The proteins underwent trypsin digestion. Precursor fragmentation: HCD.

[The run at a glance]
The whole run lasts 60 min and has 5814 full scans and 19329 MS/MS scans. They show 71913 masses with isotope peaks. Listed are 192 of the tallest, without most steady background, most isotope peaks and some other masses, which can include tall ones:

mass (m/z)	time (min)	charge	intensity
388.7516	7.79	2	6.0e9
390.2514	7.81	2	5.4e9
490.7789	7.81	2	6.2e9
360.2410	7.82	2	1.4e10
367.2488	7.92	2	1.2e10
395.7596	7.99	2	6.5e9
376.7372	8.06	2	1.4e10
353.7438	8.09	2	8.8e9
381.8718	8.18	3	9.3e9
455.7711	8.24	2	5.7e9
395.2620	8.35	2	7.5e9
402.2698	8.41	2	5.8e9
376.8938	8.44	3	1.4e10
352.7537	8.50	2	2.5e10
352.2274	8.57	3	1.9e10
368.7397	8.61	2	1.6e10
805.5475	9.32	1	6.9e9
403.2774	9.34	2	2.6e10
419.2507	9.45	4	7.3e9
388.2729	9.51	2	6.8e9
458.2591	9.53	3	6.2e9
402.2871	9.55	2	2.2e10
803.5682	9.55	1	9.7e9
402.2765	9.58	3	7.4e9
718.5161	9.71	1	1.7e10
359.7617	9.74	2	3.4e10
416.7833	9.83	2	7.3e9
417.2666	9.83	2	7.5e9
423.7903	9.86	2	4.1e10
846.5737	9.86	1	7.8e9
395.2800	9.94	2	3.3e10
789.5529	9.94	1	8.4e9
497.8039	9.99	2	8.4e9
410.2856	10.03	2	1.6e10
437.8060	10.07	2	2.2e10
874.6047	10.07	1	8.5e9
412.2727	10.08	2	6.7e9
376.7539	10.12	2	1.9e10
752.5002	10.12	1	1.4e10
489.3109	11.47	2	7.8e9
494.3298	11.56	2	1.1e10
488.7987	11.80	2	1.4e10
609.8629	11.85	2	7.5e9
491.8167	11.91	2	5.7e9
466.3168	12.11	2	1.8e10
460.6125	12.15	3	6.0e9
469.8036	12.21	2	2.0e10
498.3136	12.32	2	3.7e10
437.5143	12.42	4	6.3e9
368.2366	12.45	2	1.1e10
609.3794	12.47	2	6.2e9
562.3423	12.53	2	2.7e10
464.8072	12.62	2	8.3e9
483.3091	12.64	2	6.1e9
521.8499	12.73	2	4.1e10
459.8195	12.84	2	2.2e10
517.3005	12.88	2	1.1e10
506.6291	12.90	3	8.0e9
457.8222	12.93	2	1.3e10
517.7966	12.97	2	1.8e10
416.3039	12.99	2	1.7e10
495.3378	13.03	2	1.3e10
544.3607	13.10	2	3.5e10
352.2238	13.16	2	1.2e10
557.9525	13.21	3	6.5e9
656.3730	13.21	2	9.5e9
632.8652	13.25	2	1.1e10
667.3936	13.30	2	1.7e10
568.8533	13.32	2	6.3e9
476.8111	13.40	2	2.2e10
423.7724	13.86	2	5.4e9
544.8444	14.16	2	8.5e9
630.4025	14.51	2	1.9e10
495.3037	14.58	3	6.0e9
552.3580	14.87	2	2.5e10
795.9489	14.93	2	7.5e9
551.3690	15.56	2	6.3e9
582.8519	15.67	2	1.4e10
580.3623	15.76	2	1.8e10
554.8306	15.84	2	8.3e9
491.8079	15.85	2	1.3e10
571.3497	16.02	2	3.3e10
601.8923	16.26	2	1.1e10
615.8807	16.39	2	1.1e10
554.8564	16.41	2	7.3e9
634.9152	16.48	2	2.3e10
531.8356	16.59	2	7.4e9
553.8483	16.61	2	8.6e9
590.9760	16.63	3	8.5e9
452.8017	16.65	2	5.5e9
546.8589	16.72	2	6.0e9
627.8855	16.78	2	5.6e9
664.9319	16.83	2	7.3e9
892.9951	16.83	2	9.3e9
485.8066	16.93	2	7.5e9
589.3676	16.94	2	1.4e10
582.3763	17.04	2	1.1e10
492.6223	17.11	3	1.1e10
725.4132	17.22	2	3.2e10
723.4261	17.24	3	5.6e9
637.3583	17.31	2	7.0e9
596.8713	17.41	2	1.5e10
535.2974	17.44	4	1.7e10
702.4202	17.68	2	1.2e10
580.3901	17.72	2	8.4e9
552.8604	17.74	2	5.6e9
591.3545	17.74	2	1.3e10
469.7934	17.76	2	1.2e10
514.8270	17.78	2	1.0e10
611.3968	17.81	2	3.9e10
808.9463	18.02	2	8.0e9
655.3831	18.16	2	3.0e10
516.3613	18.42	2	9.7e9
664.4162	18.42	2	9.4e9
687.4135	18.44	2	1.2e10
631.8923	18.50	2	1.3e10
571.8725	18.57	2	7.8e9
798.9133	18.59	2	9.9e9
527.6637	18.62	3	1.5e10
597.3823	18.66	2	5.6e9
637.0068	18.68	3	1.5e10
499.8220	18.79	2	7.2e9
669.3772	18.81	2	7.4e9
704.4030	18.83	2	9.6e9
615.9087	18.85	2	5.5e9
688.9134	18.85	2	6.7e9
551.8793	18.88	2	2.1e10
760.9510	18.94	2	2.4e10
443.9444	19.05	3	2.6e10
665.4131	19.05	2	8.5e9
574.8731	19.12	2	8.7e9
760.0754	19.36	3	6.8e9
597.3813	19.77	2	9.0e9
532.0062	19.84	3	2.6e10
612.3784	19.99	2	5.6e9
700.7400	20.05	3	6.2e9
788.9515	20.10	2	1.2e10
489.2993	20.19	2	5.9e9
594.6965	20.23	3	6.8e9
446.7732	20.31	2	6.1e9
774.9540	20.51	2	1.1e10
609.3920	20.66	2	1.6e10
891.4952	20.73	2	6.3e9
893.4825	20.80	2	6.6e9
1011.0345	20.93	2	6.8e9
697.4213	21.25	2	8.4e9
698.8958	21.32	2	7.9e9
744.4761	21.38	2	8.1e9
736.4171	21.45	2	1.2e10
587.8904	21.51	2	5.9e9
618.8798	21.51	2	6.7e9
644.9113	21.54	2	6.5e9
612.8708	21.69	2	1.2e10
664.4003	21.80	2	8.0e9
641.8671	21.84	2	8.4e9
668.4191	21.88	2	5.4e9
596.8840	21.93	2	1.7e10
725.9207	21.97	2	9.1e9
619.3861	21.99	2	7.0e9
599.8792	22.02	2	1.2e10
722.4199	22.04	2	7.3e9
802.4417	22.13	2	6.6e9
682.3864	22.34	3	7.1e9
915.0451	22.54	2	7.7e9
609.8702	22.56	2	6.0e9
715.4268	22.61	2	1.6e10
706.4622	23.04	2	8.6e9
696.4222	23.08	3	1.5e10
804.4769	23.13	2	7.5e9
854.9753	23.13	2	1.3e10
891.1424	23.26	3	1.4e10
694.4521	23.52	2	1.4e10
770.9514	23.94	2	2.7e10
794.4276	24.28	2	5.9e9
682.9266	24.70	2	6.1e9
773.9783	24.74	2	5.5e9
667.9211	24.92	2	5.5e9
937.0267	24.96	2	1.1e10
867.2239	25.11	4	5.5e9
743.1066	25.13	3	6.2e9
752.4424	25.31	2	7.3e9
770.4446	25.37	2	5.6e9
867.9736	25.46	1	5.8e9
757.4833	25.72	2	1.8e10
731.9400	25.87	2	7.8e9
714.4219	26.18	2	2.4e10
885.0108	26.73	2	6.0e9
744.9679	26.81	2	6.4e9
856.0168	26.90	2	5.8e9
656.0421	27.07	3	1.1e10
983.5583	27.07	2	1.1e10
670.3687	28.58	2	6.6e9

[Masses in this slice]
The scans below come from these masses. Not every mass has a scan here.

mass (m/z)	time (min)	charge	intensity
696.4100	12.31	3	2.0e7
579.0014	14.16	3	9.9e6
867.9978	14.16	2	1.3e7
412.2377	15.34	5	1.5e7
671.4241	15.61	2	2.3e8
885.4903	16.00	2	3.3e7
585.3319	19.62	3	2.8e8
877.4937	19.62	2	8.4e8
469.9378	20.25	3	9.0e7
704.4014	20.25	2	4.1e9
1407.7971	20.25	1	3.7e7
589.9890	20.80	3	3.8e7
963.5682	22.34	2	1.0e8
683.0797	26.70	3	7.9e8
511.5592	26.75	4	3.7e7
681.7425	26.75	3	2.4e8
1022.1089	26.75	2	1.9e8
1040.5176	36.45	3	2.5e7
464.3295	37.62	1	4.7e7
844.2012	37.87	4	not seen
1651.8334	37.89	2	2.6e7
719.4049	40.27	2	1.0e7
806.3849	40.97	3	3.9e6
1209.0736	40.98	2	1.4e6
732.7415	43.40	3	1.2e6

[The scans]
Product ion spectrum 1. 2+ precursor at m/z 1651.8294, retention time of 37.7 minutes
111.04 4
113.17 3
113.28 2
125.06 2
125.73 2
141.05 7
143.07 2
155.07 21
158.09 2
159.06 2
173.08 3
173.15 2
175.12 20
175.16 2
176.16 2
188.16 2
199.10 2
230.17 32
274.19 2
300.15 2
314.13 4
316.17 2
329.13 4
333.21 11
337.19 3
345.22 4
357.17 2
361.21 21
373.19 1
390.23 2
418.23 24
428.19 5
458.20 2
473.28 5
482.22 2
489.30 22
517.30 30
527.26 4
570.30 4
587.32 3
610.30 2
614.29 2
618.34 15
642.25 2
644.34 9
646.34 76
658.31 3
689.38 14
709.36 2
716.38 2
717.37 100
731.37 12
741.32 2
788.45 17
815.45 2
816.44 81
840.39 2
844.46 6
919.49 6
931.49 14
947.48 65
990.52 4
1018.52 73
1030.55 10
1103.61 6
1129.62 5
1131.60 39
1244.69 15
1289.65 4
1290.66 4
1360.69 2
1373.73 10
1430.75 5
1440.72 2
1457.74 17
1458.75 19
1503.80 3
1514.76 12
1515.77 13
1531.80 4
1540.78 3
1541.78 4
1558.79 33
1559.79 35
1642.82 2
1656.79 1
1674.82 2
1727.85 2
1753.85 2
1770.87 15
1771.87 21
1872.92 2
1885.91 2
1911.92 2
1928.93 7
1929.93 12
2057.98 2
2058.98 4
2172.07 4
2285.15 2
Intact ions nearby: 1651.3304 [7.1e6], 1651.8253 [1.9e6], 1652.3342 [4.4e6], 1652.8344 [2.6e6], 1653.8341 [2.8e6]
Plausible peptides: {"[TMT6plex]-MGVEAVMALLEGTPDTPAC[Carbamidomethyl]VVSLSGNQAVR isolated at M+1": "99%"}
Fragment matches:
- b5, 717.37
- b6, 816.44
- b4, 646.34
- b8, 1018.52
- b7, 947.48
- b9, 1131.60
- y15 M+1, 1559.79
- y15, 1558.79
- cleaved tag, 230.17
- b3, 517.30
- b2, 418.23
- a3, 489.30
- y17 M+1, 1771.87
- b1, 361.21
- y1, 175.12
- y14 M+1, 1458.75
- y14, 1457.74
- a6, 788.45
- y17, 1770.87
- b10, 1244.69
- a4, 618.34
- a5, 689.38
- y9, 931.49
- y19 M+1, 1929.93
- y7, 731.37
- a1, 333.21
- b11, 1373.73
- y10, 1030.55
- y6, 644.34
- y19, 1928.93
- a9, 1103.61
- a7, 919.49
- y8, 844.46
- int(PAC[Carbamidomethyl]V), 428.19
- y4, 473.28
- y11, 1129.62
- b12, 1430.75
- y12 M+1, 1290.66
- int(PAC[Carbamidomethyl]), 329.13
- y15-H2O M+1, 1541.78
- int(PAC[Carbamidomethyl]VV), 527.26
- b13, 1531.80
- y5-NH3, 570.30
- y12, 1289.65
- y20 M+1, 2058.98
- y3, 345.22
- a8, 990.52
- int(TPD), 314.13
- y5, 587.32
- a13, 1503.80
- y15-H2O, 1540.78
- y2, 274.19
- y13, 1360.69
- int(MAL), 316.17
- y17-NH3, 1753.85
- y20, 2057.98
- y1-NH3, 158.09
- y19-NH3, 1911.92
- int(PDTPAC[Carbamidomethyl]), 642.25
- precursor-NH3++, 1642.82
- int(PAC[Carbamidomethyl]VVS), 614.29
- int(VEA), 300.15
- int(PDTPA), 482.22
- int(GVEA), 357.17
- a2, 390.23
- y14-NH3, 1440.72
- y16-NH3, 1656.79
- int(AVMA), 373.19

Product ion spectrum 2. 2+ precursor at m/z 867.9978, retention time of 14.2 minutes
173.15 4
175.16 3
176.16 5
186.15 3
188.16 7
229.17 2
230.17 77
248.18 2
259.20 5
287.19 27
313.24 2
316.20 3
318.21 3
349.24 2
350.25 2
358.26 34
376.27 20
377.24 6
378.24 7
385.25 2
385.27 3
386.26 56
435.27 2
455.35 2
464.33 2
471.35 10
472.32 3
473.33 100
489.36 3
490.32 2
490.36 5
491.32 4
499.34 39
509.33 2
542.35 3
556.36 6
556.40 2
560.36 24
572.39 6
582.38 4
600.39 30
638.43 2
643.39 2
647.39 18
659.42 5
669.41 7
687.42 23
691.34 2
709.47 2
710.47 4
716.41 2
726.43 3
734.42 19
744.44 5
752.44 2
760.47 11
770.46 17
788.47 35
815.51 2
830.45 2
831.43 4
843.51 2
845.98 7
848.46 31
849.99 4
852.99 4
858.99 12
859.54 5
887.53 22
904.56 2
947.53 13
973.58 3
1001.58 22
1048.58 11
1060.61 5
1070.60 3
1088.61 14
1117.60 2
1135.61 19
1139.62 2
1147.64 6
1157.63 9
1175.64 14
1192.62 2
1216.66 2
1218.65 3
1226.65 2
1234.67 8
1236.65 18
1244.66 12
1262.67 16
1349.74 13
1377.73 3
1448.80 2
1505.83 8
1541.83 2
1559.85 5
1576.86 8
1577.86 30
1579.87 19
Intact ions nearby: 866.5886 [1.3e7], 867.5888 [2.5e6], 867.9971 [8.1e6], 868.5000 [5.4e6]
Plausible peptides: {"[TMT6plex]-GVLTSTVNSSSPK[TMT6plex]": "99%"}
Fragment matches:
- y2, 473.33
- cleaved tag, 230.17
- b2, 386.26
- b3, 499.34
- b6, 788.47
- a2, 358.26
- y6, 848.46
- b4, 600.39
- b1, 287.19
- y3, 560.36
- b5, 687.42
- b7, 887.53
- b8, 1001.58
- y1, 376.27
- y5, 734.42
- y9, 1135.61
- y4, 647.39
- y10, 1236.65
- b6-H2O, 770.46
- b11, 1262.67
- b10, 1175.64
- b9, 1088.61
- y11, 1349.74
- y7, 947.53
- precursor-H2O++, 858.99
- b11-H2O, 1244.66
- y8, 1048.58
- a6, 760.47
- a3, 471.35
- b10-H2O, 1157.63
- a11, 1234.67
- b5-H2O, 669.41
- a4, 572.39
- a10, 1147.64
- a1, 259.20
- a9, 1060.61
- a5, 659.42
- a7, 859.54
- b4-H2O, 582.38
- y6-NH3, 831.43
- a8, 973.58
- b9-H2O, 1070.60
- y10-H2O, 1218.65
- y3-H2O, 542.35
- y12, 1448.80
- y5-H2O, 716.41
- y6-H2O, 830.45
- y9-H2O, 1117.60

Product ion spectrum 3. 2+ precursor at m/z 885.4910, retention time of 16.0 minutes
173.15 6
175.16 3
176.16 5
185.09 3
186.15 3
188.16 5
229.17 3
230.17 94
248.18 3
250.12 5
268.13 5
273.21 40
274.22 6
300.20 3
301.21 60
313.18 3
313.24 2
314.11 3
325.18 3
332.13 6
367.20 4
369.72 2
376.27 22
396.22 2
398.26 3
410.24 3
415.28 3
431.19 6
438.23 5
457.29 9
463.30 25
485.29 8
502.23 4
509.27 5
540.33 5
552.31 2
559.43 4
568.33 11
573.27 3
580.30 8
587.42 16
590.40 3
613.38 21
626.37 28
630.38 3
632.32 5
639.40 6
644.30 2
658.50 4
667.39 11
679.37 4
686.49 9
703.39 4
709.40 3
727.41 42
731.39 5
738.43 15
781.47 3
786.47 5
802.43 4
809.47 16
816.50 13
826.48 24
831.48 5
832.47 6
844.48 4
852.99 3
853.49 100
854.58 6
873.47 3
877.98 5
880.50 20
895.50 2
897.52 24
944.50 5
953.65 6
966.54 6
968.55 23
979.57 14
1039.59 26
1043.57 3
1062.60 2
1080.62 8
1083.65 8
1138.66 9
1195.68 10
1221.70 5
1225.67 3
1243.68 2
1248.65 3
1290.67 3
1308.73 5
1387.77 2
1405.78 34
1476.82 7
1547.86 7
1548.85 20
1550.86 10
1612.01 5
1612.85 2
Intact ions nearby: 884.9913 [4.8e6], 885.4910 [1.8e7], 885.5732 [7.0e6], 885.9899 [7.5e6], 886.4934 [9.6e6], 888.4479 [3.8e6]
Plausible peptides: {"[TMT6plex]-APSM[Oxidation]VAAAVTYSK[TMT6plex]": "99%"}
Fragment matches:
- precursor-CH4SO++, 853.49
- cleaved tag, 230.17
- b1, 301.21
- y4, 727.41
- a1, 273.21
- y12-CH4SO, 1405.78
- y3, 626.37
- y8, 1039.59
- y2, 463.30
- y6, 897.52
- y5, 826.48
- y7, 968.55
- y1, 376.27
- b8-CH4SO, 880.50
- b7-CH4SO, 809.47
- b6-CH4SO, 738.43
- b9-CH4SO, 979.57
- b5-CH4SO, 667.39
- b4-CH4SO, 568.33
- a3, 457.29
- y9, 1138.66
- b10-CH4SO, 1080.62
- b3, 485.29
- int(PSM[Oxidation]), 332.13
- int(PSM[Oxidation]V), 431.19
- y11-CH4SO, 1308.73
- b4, 632.32
- b8, 944.50
- y10-CH4SO, 1221.70
- b5, 731.39
- b6, 802.43
- a5, 703.39
- int(PSM[Oxidation]VA), 502.23
- b7, 873.47
- int(VAAA), 313.18
- int(PSM[Oxidation]-H2O), 314.11
- b2, 398.26
- int(PSM[Oxidation]VAA), 573.27
- b9, 1043.57
- y4-H2O, 709.40
- b11-CH4SO, 1243.68

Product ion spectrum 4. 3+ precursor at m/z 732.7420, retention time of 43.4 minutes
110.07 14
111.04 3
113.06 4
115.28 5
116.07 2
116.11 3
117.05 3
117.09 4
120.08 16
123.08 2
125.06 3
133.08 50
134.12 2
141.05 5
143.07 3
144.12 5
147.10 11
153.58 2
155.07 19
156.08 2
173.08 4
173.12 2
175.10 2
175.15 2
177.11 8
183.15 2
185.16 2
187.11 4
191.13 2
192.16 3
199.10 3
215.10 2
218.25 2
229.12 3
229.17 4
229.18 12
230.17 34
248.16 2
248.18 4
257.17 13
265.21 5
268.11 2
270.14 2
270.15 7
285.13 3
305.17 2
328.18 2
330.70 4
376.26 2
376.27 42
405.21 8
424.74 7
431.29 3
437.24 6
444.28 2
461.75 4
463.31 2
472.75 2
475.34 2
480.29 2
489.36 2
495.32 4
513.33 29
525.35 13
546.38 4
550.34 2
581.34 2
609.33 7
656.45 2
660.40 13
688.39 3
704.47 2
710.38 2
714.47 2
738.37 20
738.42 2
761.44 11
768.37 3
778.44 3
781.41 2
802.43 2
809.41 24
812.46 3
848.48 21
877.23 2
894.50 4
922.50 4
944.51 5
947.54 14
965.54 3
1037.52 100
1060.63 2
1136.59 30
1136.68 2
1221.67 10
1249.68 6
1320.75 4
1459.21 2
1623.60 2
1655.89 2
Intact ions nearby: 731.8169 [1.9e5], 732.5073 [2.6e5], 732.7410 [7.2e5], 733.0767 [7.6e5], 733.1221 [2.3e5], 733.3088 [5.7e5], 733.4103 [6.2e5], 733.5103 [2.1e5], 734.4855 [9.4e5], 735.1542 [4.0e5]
Plausible peptides: {"[Acetyl]-ARPLEEALDVIVSTFHK[TMT6plex]": "99%"}
Fragment matches:
- b9, 1037.52
- y1, 376.27
- cleaved tag, 230.17
- b10, 1136.59
- y2, 513.33
- b7, 809.41
- y5, 848.48
- b6, 738.37
- imm(F), 120.08
- y6, 947.54
- imm(H), 110.07
- y2++, 257.17
- y3, 660.40
- y4, 761.44
- a11, 1221.67
- b7++, 405.21
- b5, 609.33
- y5++, 424.74
- b2, 270.15
- b11, 1249.68
- b8, 922.50
- int(VS), 187.11
- a8, 894.50
- y3++, 330.70
- y2-H2O, 495.32
- b8++, 461.75
- int(LD), 229.12
- int(FH), 285.13
- a6, 710.38
- y7, 1060.63
- int(LDV), 328.18
- b4, 480.29
- a5, 581.34
- b5++, 305.17
- int(DV), 215.10
- a7, 781.41

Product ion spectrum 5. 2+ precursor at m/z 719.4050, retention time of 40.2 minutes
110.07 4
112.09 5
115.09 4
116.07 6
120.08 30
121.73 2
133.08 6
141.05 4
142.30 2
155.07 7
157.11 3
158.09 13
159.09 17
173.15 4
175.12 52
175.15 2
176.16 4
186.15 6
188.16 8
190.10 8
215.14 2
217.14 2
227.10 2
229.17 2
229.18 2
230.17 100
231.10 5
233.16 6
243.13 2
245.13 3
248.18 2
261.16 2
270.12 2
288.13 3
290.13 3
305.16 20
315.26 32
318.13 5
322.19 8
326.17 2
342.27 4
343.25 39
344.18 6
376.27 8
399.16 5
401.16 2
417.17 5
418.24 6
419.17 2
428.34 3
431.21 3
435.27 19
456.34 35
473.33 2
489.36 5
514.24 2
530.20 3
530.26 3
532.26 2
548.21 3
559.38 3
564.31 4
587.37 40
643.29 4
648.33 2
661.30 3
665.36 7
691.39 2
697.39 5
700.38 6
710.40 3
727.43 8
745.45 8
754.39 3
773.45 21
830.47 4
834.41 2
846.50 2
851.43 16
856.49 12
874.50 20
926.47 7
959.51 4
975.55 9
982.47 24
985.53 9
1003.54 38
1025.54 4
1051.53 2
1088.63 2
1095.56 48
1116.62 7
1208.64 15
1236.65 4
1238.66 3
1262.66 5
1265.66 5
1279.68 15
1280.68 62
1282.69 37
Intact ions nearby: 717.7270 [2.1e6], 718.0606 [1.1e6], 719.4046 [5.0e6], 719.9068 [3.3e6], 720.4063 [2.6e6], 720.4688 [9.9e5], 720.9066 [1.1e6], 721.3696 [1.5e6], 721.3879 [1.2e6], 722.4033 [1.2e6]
Plausible peptides: {"[TMT6plex]-ILMWTELFR": "99%"}
Fragment matches:
- cleaved tag, 230.17
- y1, 175.12
- y8, 1095.56
- b3, 587.37
- b1, 343.25
- b6, 1003.54
- b2, 456.34
- a1, 315.26
- imm(F), 120.08
- y7, 982.47
- b4, 773.45
- b5, 874.50
- y2-NH3, 305.16
- y3, 435.27
- imm(W), 159.09
- y6, 851.43
- y1-NH3, 158.09
- b5-H2O, 856.49
- b6-H2O, 985.53
- a6, 975.55
- y2, 322.19
- b7, 1116.62
- y5, 665.36
- int(LF-CO), 233.16
- y3-NH3, 418.24
- int(TEL), 344.18
- int(TE), 231.10
- int(WTE-H2O), 399.16
- int(MW), 318.13
- int(WTE), 417.17
- imm(R-NH3), 112.09
- y4, 564.31
- precursor-H2O++, 710.40
- a2, 428.34
- a3, 559.38
- int(WTEL), 530.26
- y1-H2O, 157.11
- int(WT), 288.13
- int(LMW), 431.21
- int(MW-CO), 290.13
- int(MWTE), 548.21
- int(LM), 245.13
- a5, 846.50
- a7, 1088.63
- int(WT-H2O), 270.12
- int(LF), 261.16
- int(LM-CO), 217.14
- y6-NH3, 834.41
- int(LMWT), 532.26
- int(MWT), 419.17
- int(EL), 243.13
- y5-NH3, 648.33
- int(MWT-H2O), 401.16
- int(TEL-H2O), 326.17
- int(EL-CO), 215.14

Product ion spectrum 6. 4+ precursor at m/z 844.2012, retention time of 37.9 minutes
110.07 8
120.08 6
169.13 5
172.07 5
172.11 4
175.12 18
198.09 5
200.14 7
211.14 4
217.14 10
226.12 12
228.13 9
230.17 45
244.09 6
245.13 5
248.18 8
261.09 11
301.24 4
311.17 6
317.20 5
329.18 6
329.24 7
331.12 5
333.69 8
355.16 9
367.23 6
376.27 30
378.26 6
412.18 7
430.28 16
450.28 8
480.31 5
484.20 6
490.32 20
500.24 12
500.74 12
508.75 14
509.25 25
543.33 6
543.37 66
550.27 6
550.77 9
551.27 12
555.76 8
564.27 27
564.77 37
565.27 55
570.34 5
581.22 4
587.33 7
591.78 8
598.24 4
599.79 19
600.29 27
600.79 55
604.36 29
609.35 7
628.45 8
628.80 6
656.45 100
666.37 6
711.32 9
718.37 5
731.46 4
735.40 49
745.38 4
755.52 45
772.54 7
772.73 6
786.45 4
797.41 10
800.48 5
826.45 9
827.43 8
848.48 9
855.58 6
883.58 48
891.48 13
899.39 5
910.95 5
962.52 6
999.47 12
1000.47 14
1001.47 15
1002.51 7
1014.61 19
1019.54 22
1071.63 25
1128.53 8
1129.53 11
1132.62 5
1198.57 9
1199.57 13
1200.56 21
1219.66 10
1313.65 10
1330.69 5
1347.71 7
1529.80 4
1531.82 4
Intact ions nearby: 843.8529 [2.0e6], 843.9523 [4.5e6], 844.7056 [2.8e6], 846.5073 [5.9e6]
Plausible peptides: {"[TMT6plex]-SLLIVQMGPQEENLMIQSIGNIMNNK[TMT6plex] isolated at M+1": "95%"}
Fragment matches:
- b4, 656.45
- b3, 543.37
- y4, 735.40
- b6, 883.58
- b5, 755.52
- cleaved tag, 230.17
- y1, 376.27
- y3, 604.36
- b8, 1071.63
- y7, 1019.54
- y2, 490.32
- b7, 1014.61
- b2, 430.28
- y9, 1219.66
- int(PQEENL), 711.32
- int(PQE), 355.16
- y5, 848.48
- a4, 628.45
- y7-NH3, 1002.51
- int(GPQE), 412.18
- y3-NH3, 587.33
- y10, 1347.71
- int(IQS-H2O), 311.17
- a6, 855.58
- int(IQS), 329.18
- int(PQEE), 484.20
- y6, 962.52
- y10-NH3, 1330.69
- b1, 317.20
- y4-NH3, 718.37
- y8, 1132.62
- int(PQEEN), 598.24

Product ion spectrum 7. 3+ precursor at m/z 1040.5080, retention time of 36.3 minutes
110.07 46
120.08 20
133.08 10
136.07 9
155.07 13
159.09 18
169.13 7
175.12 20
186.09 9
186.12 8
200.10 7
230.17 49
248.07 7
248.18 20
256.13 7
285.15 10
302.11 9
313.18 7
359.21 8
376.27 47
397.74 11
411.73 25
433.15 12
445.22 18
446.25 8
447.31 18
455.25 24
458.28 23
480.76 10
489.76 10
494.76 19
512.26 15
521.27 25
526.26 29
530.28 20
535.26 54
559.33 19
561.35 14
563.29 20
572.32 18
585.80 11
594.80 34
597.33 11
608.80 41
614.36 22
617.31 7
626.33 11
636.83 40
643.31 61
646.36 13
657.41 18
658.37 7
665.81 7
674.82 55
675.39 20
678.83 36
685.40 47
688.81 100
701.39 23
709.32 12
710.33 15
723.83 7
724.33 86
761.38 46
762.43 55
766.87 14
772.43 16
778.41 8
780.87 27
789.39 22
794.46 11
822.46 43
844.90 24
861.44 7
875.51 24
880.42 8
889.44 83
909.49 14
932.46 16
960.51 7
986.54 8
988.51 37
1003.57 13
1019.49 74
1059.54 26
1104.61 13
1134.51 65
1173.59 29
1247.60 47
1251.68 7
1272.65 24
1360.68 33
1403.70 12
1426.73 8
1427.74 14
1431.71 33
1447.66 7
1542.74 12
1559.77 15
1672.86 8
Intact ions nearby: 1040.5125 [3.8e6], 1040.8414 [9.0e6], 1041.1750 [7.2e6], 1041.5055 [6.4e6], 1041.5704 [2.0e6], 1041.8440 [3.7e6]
Plausible peptides: {"[TMT6plex]-LDNLHSC[Carbamidomethyl]FC[Carbamidomethyl]ALQALIDSC[Carbamidomethyl]ASPASLAR": "99%"}
Fragment matches:
- b9++, 688.81
- b10++, 724.33
- y10, 1019.49
- y11, 1134.51
- b7++, 535.26
- cleaved tag, 230.17
- b4, 685.40
- y12, 1247.60
- imm(H), 110.07
- b5, 822.46
- b8++, 608.80
- y13, 1360.68
- y14, 1431.71
- b7-H2O++, 526.26
- b11++, 780.87
- b5++, 411.73
- b12++, 844.90
- b6++, 455.25
- y7, 701.39
- b2, 458.28
- y6, 614.36
- imm(F), 120.08
- y1, 175.12
- b3, 572.32
- a4, 657.41
- y9, 932.46
- y8, 772.43
- y15, 1559.77
- b6, 909.49
- a5, 794.46
- y6-NH3, 597.33
- b6-H2O++, 446.25
- b13++, 880.42
- y16, 1672.86
- int(SC[Carbamidomethyl]), 248.07
- int(ALQ), 313.18
- b10, 1447.66
- int(ASP), 256.13
- int(QA), 200.10

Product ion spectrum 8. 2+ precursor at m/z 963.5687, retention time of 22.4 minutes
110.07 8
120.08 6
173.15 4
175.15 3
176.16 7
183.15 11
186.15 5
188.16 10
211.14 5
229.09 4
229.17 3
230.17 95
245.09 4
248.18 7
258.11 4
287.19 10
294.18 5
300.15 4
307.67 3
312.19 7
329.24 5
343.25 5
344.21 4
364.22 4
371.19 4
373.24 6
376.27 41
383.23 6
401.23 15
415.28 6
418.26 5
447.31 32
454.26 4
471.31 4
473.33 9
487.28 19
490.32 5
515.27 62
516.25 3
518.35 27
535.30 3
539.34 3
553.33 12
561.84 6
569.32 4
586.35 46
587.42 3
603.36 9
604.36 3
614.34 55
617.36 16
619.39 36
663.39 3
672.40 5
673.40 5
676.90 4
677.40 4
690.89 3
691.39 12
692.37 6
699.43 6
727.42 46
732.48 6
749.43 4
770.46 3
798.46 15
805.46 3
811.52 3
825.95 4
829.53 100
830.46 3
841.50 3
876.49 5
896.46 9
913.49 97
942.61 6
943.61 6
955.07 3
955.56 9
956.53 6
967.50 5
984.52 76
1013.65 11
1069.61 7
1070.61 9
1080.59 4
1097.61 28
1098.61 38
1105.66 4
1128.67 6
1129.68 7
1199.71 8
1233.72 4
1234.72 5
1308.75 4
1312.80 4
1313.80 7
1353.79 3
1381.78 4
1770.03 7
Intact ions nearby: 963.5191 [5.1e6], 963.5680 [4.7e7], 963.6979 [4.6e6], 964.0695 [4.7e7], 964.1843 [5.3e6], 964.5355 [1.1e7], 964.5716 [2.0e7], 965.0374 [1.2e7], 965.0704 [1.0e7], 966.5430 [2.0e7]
Plausible peptides: {"[TMT6plex]-GNNVLADAIPITAAK[TMT6plex]": "99%"}
Fragment matches:
- y6, 829.53
- b7, 913.49
- cleaved tag, 230.17
- b8, 984.52
- b3, 515.27
- b4, 614.34
- b5, 727.42
- a4, 586.35
- y1, 376.27
- y4, 619.39
- y2, 447.31
- b9, 1097.61
- y3, 518.35
- a3, 487.28
- b2, 401.23
- b6, 798.46
- y8, 1013.65
- int(IP-CO), 183.15
- b1, 287.19
- b7-NH3, 896.46
- a9 M+1, 1070.61
- y10, 1199.71
- y9 M+1, 1129.68
- a9, 1069.61
- int(PIT), 312.19
- y7 M+1, 943.61
- a2, 373.24
- y7, 942.61
- int(PITA), 383.23
- a5, 699.43
- a8, 956.53
- y5, 732.48
- y9, 1128.67
- int(IP), 211.14
- b8-NH3, 967.50
- int(PIT-H2O), 294.18
- y11, 1312.80
- int(LAD), 300.15
- int(NN), 229.09
- int(ADA), 258.11
- int(LADA), 371.19
- int(PITAA), 454.26
- a6, 770.46
- y6-H2O, 811.52
Further peaks fit a co-eluting peptide: [TMT6plex]-K[TMT6plex]IEFEQFLPM[Oxidation]M[Oxidation]QAISNNK[TMT6plex], charge 3, m/z 963.19; its peaks: y2 490.32, y3 604.36, y4 691.39, b5 1105.66, b6 1233.72

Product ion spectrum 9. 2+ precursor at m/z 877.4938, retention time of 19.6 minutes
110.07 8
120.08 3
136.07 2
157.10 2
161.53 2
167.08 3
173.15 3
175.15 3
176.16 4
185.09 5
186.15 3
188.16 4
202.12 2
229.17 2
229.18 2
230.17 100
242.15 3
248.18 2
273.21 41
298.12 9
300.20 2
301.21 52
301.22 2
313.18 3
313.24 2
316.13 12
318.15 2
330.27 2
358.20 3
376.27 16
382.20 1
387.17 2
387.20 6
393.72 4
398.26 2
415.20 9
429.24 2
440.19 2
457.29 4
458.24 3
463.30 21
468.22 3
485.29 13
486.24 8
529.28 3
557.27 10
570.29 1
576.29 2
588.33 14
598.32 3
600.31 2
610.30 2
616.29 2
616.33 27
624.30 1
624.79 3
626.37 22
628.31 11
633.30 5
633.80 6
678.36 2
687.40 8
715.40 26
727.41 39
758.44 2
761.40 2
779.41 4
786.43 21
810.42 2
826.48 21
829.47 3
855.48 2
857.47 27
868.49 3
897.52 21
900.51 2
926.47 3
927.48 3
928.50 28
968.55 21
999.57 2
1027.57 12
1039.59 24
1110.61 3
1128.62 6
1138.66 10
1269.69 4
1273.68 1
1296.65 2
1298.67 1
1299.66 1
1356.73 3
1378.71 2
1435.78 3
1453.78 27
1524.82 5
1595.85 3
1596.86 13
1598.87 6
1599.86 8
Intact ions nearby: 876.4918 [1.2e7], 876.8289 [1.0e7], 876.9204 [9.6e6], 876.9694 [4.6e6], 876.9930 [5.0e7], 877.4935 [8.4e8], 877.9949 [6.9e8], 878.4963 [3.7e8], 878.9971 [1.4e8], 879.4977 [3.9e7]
Against scan 3, the neutral mass is about 15.99 Da lighter. The peaks in common include scan 3's y2, y3, y4, y5, y6, y7, y8 and y9. Shifted by that mass: scan 3's b4 to 616.33, b5 to 715.40, b6 to 786.43, b7 to 857.47, b8 to 928.50.
Plausible peptides: {"[TMT6plex]-APSMVAAAVTYSK[TMT6plex]": "99%"}
Fragment matches:
- cleaved tag, 230.17
- b1, 301.21
- a1, 273.21
- y4, 727.41
- b8, 928.50
- b4, 616.33
- b7, 857.47
- y12, 1453.78
- b5, 715.40
- y8, 1039.59
- y3, 626.37
- y7, 968.55
- y6, 897.52
- y2, 463.30
- y5, 826.48
- b6, 786.43
- y1, 376.27
- a4, 588.33
- b3, 485.29
- b9, 1027.57
- int(PSM), 316.13
- y9, 1138.66
- int(PSMVAA), 557.27
- int(PSMV), 415.20
- int(PSM-H2O), 298.12
- a5, 687.40
- int(PSMVA), 486.24
- b10, 1128.62
- int(PS), 185.09
- a3, 457.29
- y10, 1269.69
- int(PS-H2O), 167.08
- b4-H2O, 598.32
- y11, 1356.73
- int(VAAA), 313.18
- precursor-H2O++, 868.49
- y12-H2O, 1435.78
- a7, 829.47
- int(VAA), 242.15
- b10-H2O, 1110.61
- a6, 758.44
- int(PS-CO), 157.10
- imm(Y), 136.07
- b2, 398.26
- a8, 900.51
- int(SMV), 318.15
- b12, 1378.71
- a9, 999.57
- b11-H2O, 1273.68

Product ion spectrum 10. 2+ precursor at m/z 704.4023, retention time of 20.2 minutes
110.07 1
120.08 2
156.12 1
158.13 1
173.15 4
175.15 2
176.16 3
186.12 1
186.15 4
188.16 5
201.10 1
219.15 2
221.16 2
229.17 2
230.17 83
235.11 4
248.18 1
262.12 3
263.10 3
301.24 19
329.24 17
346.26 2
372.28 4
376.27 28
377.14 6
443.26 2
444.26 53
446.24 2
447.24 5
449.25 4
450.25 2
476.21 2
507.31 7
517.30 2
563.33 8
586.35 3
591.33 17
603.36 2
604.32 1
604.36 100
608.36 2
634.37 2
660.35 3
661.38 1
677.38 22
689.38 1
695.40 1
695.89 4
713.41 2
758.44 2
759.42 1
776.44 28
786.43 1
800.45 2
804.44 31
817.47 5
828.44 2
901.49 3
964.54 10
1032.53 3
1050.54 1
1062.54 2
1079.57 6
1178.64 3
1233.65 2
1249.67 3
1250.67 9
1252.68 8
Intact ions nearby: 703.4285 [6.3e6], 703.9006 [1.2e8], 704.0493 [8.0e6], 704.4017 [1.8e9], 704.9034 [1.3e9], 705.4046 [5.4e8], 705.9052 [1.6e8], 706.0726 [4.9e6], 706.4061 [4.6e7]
Plausible peptides: {"[TMT6plex]-VDFNVPMK[TMT6plex]": "99%"}
Fragment matches:
- y3, 604.36
- cleaved tag, 230.17
- b2, 444.26
- b5, 804.44
- y1, 376.27
- a5, 776.44
- a1, 301.24
- b3, 591.33
- b1, 329.24
- y6, 964.54
- a3, 563.33
- y2, 507.31
- int(DFN), 377.14
- y7, 1079.57
- y5, 817.47
- precursor-NH3++, 695.89
- int(DF-CO), 235.11
- int(FN), 262.12
- b6, 901.49
- int(DF), 263.10
- b7, 1032.53
- y3-H2O, 586.35
- imm(F), 120.08
- y5-NH3, 800.45
- int(DFNV), 476.21
- y7-NH3, 1062.54
- precursor-H2O++, 695.40
- b5-H2O, 786.43

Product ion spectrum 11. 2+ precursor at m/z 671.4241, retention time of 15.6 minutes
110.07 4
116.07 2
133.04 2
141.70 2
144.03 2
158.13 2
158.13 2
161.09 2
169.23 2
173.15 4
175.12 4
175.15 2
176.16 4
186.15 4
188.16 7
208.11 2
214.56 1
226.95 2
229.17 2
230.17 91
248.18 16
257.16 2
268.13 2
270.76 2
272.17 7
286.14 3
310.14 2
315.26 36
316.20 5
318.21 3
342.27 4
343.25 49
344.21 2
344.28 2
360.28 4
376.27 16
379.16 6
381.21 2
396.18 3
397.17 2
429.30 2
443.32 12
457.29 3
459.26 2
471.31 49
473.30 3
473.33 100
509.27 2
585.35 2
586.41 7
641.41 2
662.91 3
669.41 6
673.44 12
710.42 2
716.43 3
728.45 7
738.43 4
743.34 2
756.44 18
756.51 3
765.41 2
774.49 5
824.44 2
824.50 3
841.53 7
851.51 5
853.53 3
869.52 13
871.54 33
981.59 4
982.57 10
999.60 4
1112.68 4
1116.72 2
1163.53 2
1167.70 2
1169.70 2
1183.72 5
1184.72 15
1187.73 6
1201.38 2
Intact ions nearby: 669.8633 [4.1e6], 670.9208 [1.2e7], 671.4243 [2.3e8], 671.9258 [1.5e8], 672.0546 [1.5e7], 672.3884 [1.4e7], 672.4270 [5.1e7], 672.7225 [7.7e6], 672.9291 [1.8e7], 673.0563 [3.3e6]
Plausible peptides: {"[TMT6plex]-IQPTSLPK[TMT6plex]": "99%"}
Fragment matches:
- y2, 473.33
- cleaved tag, 230.17
- b2, 471.31
- b1, 343.25
- a1, 315.26
- y6, 871.54
- b5, 756.44
- y1, 376.27
- b6, 869.52
- a2, 443.32
- y4, 673.44
- y7-NH3, 982.57
- a6, 841.53
- y3, 586.41
- a5, 728.45
- b4, 669.41
- b6-H2O, 851.51
- y5, 774.49
- y7, 999.60
- y7-H2O, 981.59
- b5-H2O, 738.43
- int(PTS), 286.14
- y6-H2O, 853.53
- precursor-NH3++, 662.91
- int(PTS-H2O), 268.13
- a4, 641.41

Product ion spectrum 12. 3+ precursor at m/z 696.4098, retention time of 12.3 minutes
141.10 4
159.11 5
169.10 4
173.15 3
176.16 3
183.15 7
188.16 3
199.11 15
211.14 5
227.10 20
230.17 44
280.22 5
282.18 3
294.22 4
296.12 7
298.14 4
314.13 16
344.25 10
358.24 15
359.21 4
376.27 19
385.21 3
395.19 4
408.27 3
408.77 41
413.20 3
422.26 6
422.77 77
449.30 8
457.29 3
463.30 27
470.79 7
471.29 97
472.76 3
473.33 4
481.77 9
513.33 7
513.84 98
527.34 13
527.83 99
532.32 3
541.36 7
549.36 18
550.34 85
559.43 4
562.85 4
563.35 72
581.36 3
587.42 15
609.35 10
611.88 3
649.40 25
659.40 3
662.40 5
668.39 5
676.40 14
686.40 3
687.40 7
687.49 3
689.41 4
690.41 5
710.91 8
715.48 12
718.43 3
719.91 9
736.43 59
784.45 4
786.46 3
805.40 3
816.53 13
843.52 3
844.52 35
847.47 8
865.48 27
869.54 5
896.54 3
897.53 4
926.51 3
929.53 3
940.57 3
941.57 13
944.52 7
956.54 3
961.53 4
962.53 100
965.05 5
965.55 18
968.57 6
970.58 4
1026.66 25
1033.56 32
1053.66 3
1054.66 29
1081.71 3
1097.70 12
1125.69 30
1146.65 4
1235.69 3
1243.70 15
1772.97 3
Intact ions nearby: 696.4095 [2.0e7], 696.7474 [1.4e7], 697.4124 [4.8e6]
Plausible peptides: {"[TMT6plex]-K[TMT6plex]QEPIAPESVSSK[TMT6plex]": "99%"}
Fragment matches:
- y7, 962.53
- b5++, 527.83
- b4++, 471.29
- y3, 550.34
- b3++, 422.77
- b6++, 563.35
- y5, 736.43
- cleaved tag, 230.17
- b3, 844.52
- y8, 1033.56
- b6, 1125.69
- b5, 1054.66
- y6, 865.48
- y2, 463.30
- y4, 649.40
- a5, 1026.66
- int(EP), 227.10
- y1, 376.27
- int(PES), 314.13
- b2++, 358.24
- y10, 1243.70
- int(EP-CO), 199.11
- b1, 587.42
- b8++, 676.40
- b4, 941.57
- a3, 816.53
- b2, 715.48
- a6, 1097.70
- y7++, 481.77
- b9++, 719.91
- y6-H2O, 847.47
- b9-H2O++, 710.91
- int(PES-H2O), 296.12
- int(PI-CO), 183.15
- y7-H2O, 944.52
- precursor-H2O+++, 690.41
- int(PI), 211.14
- int(AP-CO), 141.10
- b1++, 294.22
- int(AP), 169.10
- int(APE), 298.14
- y9, 1146.65
- a1, 559.43
- a2, 687.49
- y5-H2O, 718.43
- int(PIA), 282.18
- y7-H2O++, 472.76
- b7++, 611.88
- int(PESV), 413.20
- y3-H2O, 532.32

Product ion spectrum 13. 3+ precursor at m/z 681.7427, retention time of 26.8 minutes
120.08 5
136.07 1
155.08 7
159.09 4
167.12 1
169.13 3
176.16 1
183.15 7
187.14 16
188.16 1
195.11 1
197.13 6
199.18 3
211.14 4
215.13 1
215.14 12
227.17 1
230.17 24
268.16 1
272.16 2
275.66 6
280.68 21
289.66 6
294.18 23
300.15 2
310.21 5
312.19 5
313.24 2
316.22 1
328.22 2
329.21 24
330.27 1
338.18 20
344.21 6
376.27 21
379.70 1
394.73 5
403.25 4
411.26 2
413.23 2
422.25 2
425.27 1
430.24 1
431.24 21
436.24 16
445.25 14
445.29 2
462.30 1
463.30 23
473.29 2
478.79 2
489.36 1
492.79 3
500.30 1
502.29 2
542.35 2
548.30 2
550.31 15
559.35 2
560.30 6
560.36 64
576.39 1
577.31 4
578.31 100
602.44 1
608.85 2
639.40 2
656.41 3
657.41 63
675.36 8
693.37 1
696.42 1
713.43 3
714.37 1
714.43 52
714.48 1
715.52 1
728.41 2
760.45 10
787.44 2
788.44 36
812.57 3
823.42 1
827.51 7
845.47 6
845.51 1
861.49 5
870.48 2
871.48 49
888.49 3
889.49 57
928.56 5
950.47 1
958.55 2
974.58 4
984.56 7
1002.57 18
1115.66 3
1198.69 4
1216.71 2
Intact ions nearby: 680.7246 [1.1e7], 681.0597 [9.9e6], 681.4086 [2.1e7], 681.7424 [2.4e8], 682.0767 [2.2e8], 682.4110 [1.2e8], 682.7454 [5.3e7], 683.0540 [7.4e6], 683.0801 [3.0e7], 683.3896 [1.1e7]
Plausible peptides: {"[TMT6plex]-NSFPITIITLGPPSK[TMT6plex]": "99%"}
Fragment matches:
- b3, 578.31
- y3, 560.36
- y4, 657.41
- b6, 889.49
- y5, 714.43
- b6-H2O, 871.48
- b5, 788.44
- y4++, 329.21
- cleaved tag, 230.17
- int(PIT-H2O), 294.18
- y2, 463.30
- b2, 431.24
- y3++, 280.68
- y1, 376.27
- b7, 1002.57
- int(IT-CO), 187.14
- a3, 550.31
- int(IT), 215.14
- a5, 760.45
- b4, 675.36
- int(PI-CO), 183.15
- int(GP), 155.08
- y6, 827.51
- b7-H2O, 984.56
- b3-H2O, 560.30
- int(IT-H2O), 197.13
- b1, 344.21
- imm(F), 120.08
- y7, 928.56
- int(PIT), 312.19
- int(ITI-H2O), 310.21
- a6, 861.49
- a7, 974.58
- a2, 403.25
- int(PI), 211.14
- b9-H2O, 1198.69
- int(II-CO), 199.18
- b8, 1115.66
- y3-H2O, 542.35
- int(TLG), 272.16
- y4-H2O, 639.40
- y2-H2O, 445.29
- b2-H2O, 413.23
- b9, 1216.71
- int(ITI), 328.22
- y5-H2O, 696.42
- int(II), 227.17
- a1, 316.22
- int(PP-CO), 167.12
- int(PITI), 425.27
- int(PP), 195.11
- int(LGP), 268.16

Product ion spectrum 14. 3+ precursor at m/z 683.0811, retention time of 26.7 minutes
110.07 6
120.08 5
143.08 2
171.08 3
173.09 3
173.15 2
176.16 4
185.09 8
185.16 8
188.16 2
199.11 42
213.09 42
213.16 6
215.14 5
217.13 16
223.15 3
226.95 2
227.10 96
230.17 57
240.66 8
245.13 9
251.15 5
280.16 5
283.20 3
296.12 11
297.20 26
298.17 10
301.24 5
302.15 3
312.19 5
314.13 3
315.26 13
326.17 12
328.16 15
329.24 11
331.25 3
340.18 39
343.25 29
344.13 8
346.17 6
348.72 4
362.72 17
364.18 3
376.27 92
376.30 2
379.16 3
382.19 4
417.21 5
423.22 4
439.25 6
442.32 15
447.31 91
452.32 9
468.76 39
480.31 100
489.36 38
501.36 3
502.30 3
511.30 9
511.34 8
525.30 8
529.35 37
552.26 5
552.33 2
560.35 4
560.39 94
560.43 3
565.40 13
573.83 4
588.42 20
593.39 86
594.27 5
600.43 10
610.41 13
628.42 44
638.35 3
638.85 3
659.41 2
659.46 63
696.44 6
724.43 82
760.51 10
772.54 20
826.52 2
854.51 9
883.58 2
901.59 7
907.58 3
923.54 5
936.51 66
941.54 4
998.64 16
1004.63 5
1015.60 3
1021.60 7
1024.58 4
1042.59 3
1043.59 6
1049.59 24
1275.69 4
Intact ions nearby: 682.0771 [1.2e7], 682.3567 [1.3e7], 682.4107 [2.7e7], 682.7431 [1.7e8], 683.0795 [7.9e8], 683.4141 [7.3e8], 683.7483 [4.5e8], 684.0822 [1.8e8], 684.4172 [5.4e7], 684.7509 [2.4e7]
Plausible peptides: {"[TMT6plex]-IHIMPDIPEIVLAK[TMT6plex]": "99%"}
Fragment matches:
- b2, 480.31
- int(PE), 227.10
- y3, 560.39
- y1, 376.27
- y2, 447.31
- b3, 593.39
- b4, 724.43
- b6, 936.51
- y4, 659.46
- cleaved tag, 230.17
- int(PD), 213.09
- int(PE-CO), 199.11
- b6++, 468.76
- int(IPE), 340.18
- b1, 343.25
- b3++, 297.20
- b7, 1049.59
- y5, 772.54
- b4++, 362.72
- y7, 998.64
- a3, 565.40
- a1, 315.26
- int(PDI), 326.17
- a2, 452.32
- int(PD-CO), 185.09
- int(MPD), 344.13
- b7++, 525.30
- int(IV-CO), 185.16
- b2++, 240.66
- y6, 901.59
- a7, 1021.60
- int(PEIV), 439.25
- imm(H), 110.07
- a4, 696.44
- int(IV), 213.16
- int(PDIPE), 552.26
- int(HI), 251.15
- b9, 1275.69
- int(HIM), 382.19
- b8++, 573.83
- int(PDIP), 423.22
- b9++ M+1, 638.85
- int(HI-CO), 223.15
- b9++, 638.35
- y6-H2O, 883.58
- int(PEIVL), 552.33

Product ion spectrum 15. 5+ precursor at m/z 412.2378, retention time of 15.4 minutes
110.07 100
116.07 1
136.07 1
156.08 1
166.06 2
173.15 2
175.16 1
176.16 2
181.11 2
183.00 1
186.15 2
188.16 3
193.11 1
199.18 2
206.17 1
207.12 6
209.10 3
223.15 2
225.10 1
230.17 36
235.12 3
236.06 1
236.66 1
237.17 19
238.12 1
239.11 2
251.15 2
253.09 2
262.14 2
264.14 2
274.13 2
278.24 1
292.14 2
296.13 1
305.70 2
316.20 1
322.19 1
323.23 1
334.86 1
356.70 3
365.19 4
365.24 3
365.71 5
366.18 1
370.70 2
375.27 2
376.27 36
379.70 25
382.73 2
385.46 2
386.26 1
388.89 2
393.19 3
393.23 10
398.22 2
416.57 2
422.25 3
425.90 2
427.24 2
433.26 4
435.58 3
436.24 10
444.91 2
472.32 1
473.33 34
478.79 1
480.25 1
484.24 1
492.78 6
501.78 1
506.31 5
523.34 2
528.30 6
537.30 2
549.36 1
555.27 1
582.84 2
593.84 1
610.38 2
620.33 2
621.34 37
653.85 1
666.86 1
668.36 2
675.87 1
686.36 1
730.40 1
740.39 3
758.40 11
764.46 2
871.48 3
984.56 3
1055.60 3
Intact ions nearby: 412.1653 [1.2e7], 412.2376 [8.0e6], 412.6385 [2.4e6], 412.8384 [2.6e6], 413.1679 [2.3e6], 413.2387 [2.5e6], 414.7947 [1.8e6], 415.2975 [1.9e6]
Plausible peptides: {"[TMT6plex]-YLDHLLAHTGPHPK[TMT6plex]": "99%"}
Fragment matches:
- imm(H), 110.07
- b3, 621.34
- y1, 376.27
- cleaved tag, 230.17
- y2, 473.33
- b4++, 379.70
- y2++, 237.17
- b4, 758.40
- b5++, 436.24
- b1, 393.23
- b7++, 528.30
- int(PH-CO), 207.12
- b6++, 492.78
- b2, 506.31
- y6++, 433.26
- b4-H2O, 740.39
- b7, 1055.60
- b5, 871.48
- b6, 984.56
- a1, 365.24
- int(PH), 235.12
- int(HTGP), 393.19
- int(AH), 209.10
- int(DH), 253.09
- int(GPH), 292.14
- b4-H2O++, 370.70
- int(HL), 251.15
- int(HL-CO), 223.15
- int(AH-CO), 181.11
- b5-H2O++, 427.24
- y5++, 382.73
- b8+++, 398.22
- y5, 764.46
- y8++, 537.30
- y3, 610.38
- int(HT), 239.11
- y3++, 305.70
- b10-H2O++, 666.86
- y7++, 501.78
- a4, 730.40
- imm(Y), 136.07
- int(HTG), 296.13
- int(LAH), 322.19
- int(LDH), 366.18
- b10++, 675.87
- y7+++, 334.86
- y9++, 593.84
- int(DH-CO), 225.10

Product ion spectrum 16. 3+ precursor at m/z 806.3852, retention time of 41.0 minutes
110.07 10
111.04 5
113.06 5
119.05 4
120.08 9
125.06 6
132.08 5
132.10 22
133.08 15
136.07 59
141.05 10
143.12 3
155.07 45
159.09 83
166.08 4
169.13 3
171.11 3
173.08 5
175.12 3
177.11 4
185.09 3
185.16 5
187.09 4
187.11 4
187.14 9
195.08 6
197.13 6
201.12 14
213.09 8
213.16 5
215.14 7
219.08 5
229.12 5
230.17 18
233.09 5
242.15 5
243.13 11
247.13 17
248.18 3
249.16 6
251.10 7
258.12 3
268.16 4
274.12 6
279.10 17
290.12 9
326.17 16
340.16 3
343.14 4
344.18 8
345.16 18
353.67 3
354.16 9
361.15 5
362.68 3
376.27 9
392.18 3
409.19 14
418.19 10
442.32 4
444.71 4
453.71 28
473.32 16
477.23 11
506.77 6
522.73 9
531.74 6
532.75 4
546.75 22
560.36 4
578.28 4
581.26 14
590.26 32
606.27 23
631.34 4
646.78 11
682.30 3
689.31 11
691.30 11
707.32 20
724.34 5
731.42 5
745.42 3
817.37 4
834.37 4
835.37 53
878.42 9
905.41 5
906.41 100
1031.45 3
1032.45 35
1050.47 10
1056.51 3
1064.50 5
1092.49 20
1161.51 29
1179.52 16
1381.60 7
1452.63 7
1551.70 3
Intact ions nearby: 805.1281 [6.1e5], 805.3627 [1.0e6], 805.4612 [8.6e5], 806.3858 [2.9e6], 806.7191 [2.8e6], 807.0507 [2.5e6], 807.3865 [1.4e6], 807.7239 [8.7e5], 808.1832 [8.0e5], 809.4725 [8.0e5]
Plausible peptides: {"[TMT6plex]-SC[Carbamidomethyl]ETQAWSMAAVLETLYDL": "99%"}
Fragment matches:
- b6, 906.41
- imm(W), 159.09
- imm(Y), 136.07
- b5, 835.37
- b8-H2O, 1161.51
- b3, 606.27
- y1, 132.10
- b7, 1092.49
- b4, 707.32
- cleaved tag, 230.17
- int(YD), 279.10
- y2, 247.13
- int(LET-H2O), 326.17
- b8, 1179.52
- int(LE), 243.13
- b4-H2O, 689.31
- b2, 477.23
- a6, 878.42
- int(TL-CO), 187.14
- int(SMA), 290.12
- int(LET), 344.18
- int(TL), 215.14
- int(YD-CO), 251.10
- b11, 1452.63
- b10, 1381.60
- int(WS), 274.12
- int(TL-H2O), 197.13
- int(VL), 213.16
- int(SM), 219.08
- int(AAV), 242.15
- int(SMAA), 361.15
- a7, 1064.50
- y2-H2O, 229.12
- int(VL-CO), 185.16
- b5-H2O, 817.37
- a3, 578.28
- int(AV), 171.11
- y3-H2O, 392.18
- b12, 1551.70
- int(AW), 258.12
- int(AV-CO), 143.12

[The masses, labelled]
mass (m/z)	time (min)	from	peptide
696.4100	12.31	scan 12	[TMT6plex]-K[TMT6plex]QEPIAPESVSSK[TMT6plex]
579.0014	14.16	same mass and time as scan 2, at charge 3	[TMT6plex]-GVLTSTVNSSSPK[TMT6plex]
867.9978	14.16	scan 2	[TMT6plex]-GVLTSTVNSSSPK[TMT6plex]
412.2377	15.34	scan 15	[TMT6plex]-YLDHLLAHTGPHPK[TMT6plex]
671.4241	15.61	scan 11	[TMT6plex]-IQPTSLPK[TMT6plex]
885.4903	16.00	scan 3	[TMT6plex]-APSM[Oxidation]VAAAVTYSK[TMT6plex]
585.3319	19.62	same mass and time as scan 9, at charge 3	[TMT6plex]-APSMVAAAVTYSK[TMT6plex]
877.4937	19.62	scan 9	[TMT6plex]-APSMVAAAVTYSK[TMT6plex]
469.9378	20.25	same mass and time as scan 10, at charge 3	[TMT6plex]-VDFNVPMK[TMT6plex]
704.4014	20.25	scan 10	[TMT6plex]-VDFNVPMK[TMT6plex]
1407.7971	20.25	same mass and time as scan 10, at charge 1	[TMT6plex]-VDFNVPMK[TMT6plex]
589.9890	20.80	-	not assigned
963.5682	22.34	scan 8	[TMT6plex]-GNNVLADAIPITAAK[TMT6plex]
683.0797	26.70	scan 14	[TMT6plex]-IHIMPDIPEIVLAK[TMT6plex]
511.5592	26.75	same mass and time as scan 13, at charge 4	[TMT6plex]-NSFPITIITLGPPSK[TMT6plex]
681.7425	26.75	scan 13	[TMT6plex]-NSFPITIITLGPPSK[TMT6plex]
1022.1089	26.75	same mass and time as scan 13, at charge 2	[TMT6plex]-NSFPITIITLGPPSK[TMT6plex]
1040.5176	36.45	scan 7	[TMT6plex]-LDNLHSC[Carbamidomethyl]FC[Carbamidomethyl]ALQALIDSC[Carbamidomethyl]ASPASLAR
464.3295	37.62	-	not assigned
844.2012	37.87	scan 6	[TMT6plex]-SLLIVQMGPQEENLMIQSIGNIMNNK[TMT6plex] isolated at M+1
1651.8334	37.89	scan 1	[TMT6plex]-MGVEAVMALLEGTPDTPAC[Carbamidomethyl]VVSLSGNQAVR isolated at M+1
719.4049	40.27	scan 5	[TMT6plex]-ILMWTELFR
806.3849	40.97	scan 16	[TMT6plex]-SC[Carbamidomethyl]ETQAWSMAAVLETLYDL
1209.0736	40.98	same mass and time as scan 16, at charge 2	[TMT6plex]-SC[Carbamidomethyl]ETQAWSMAAVLETLYDL
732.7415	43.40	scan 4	[Acetyl]-ARPLEEALDVIVSTFHK[TMT6plex]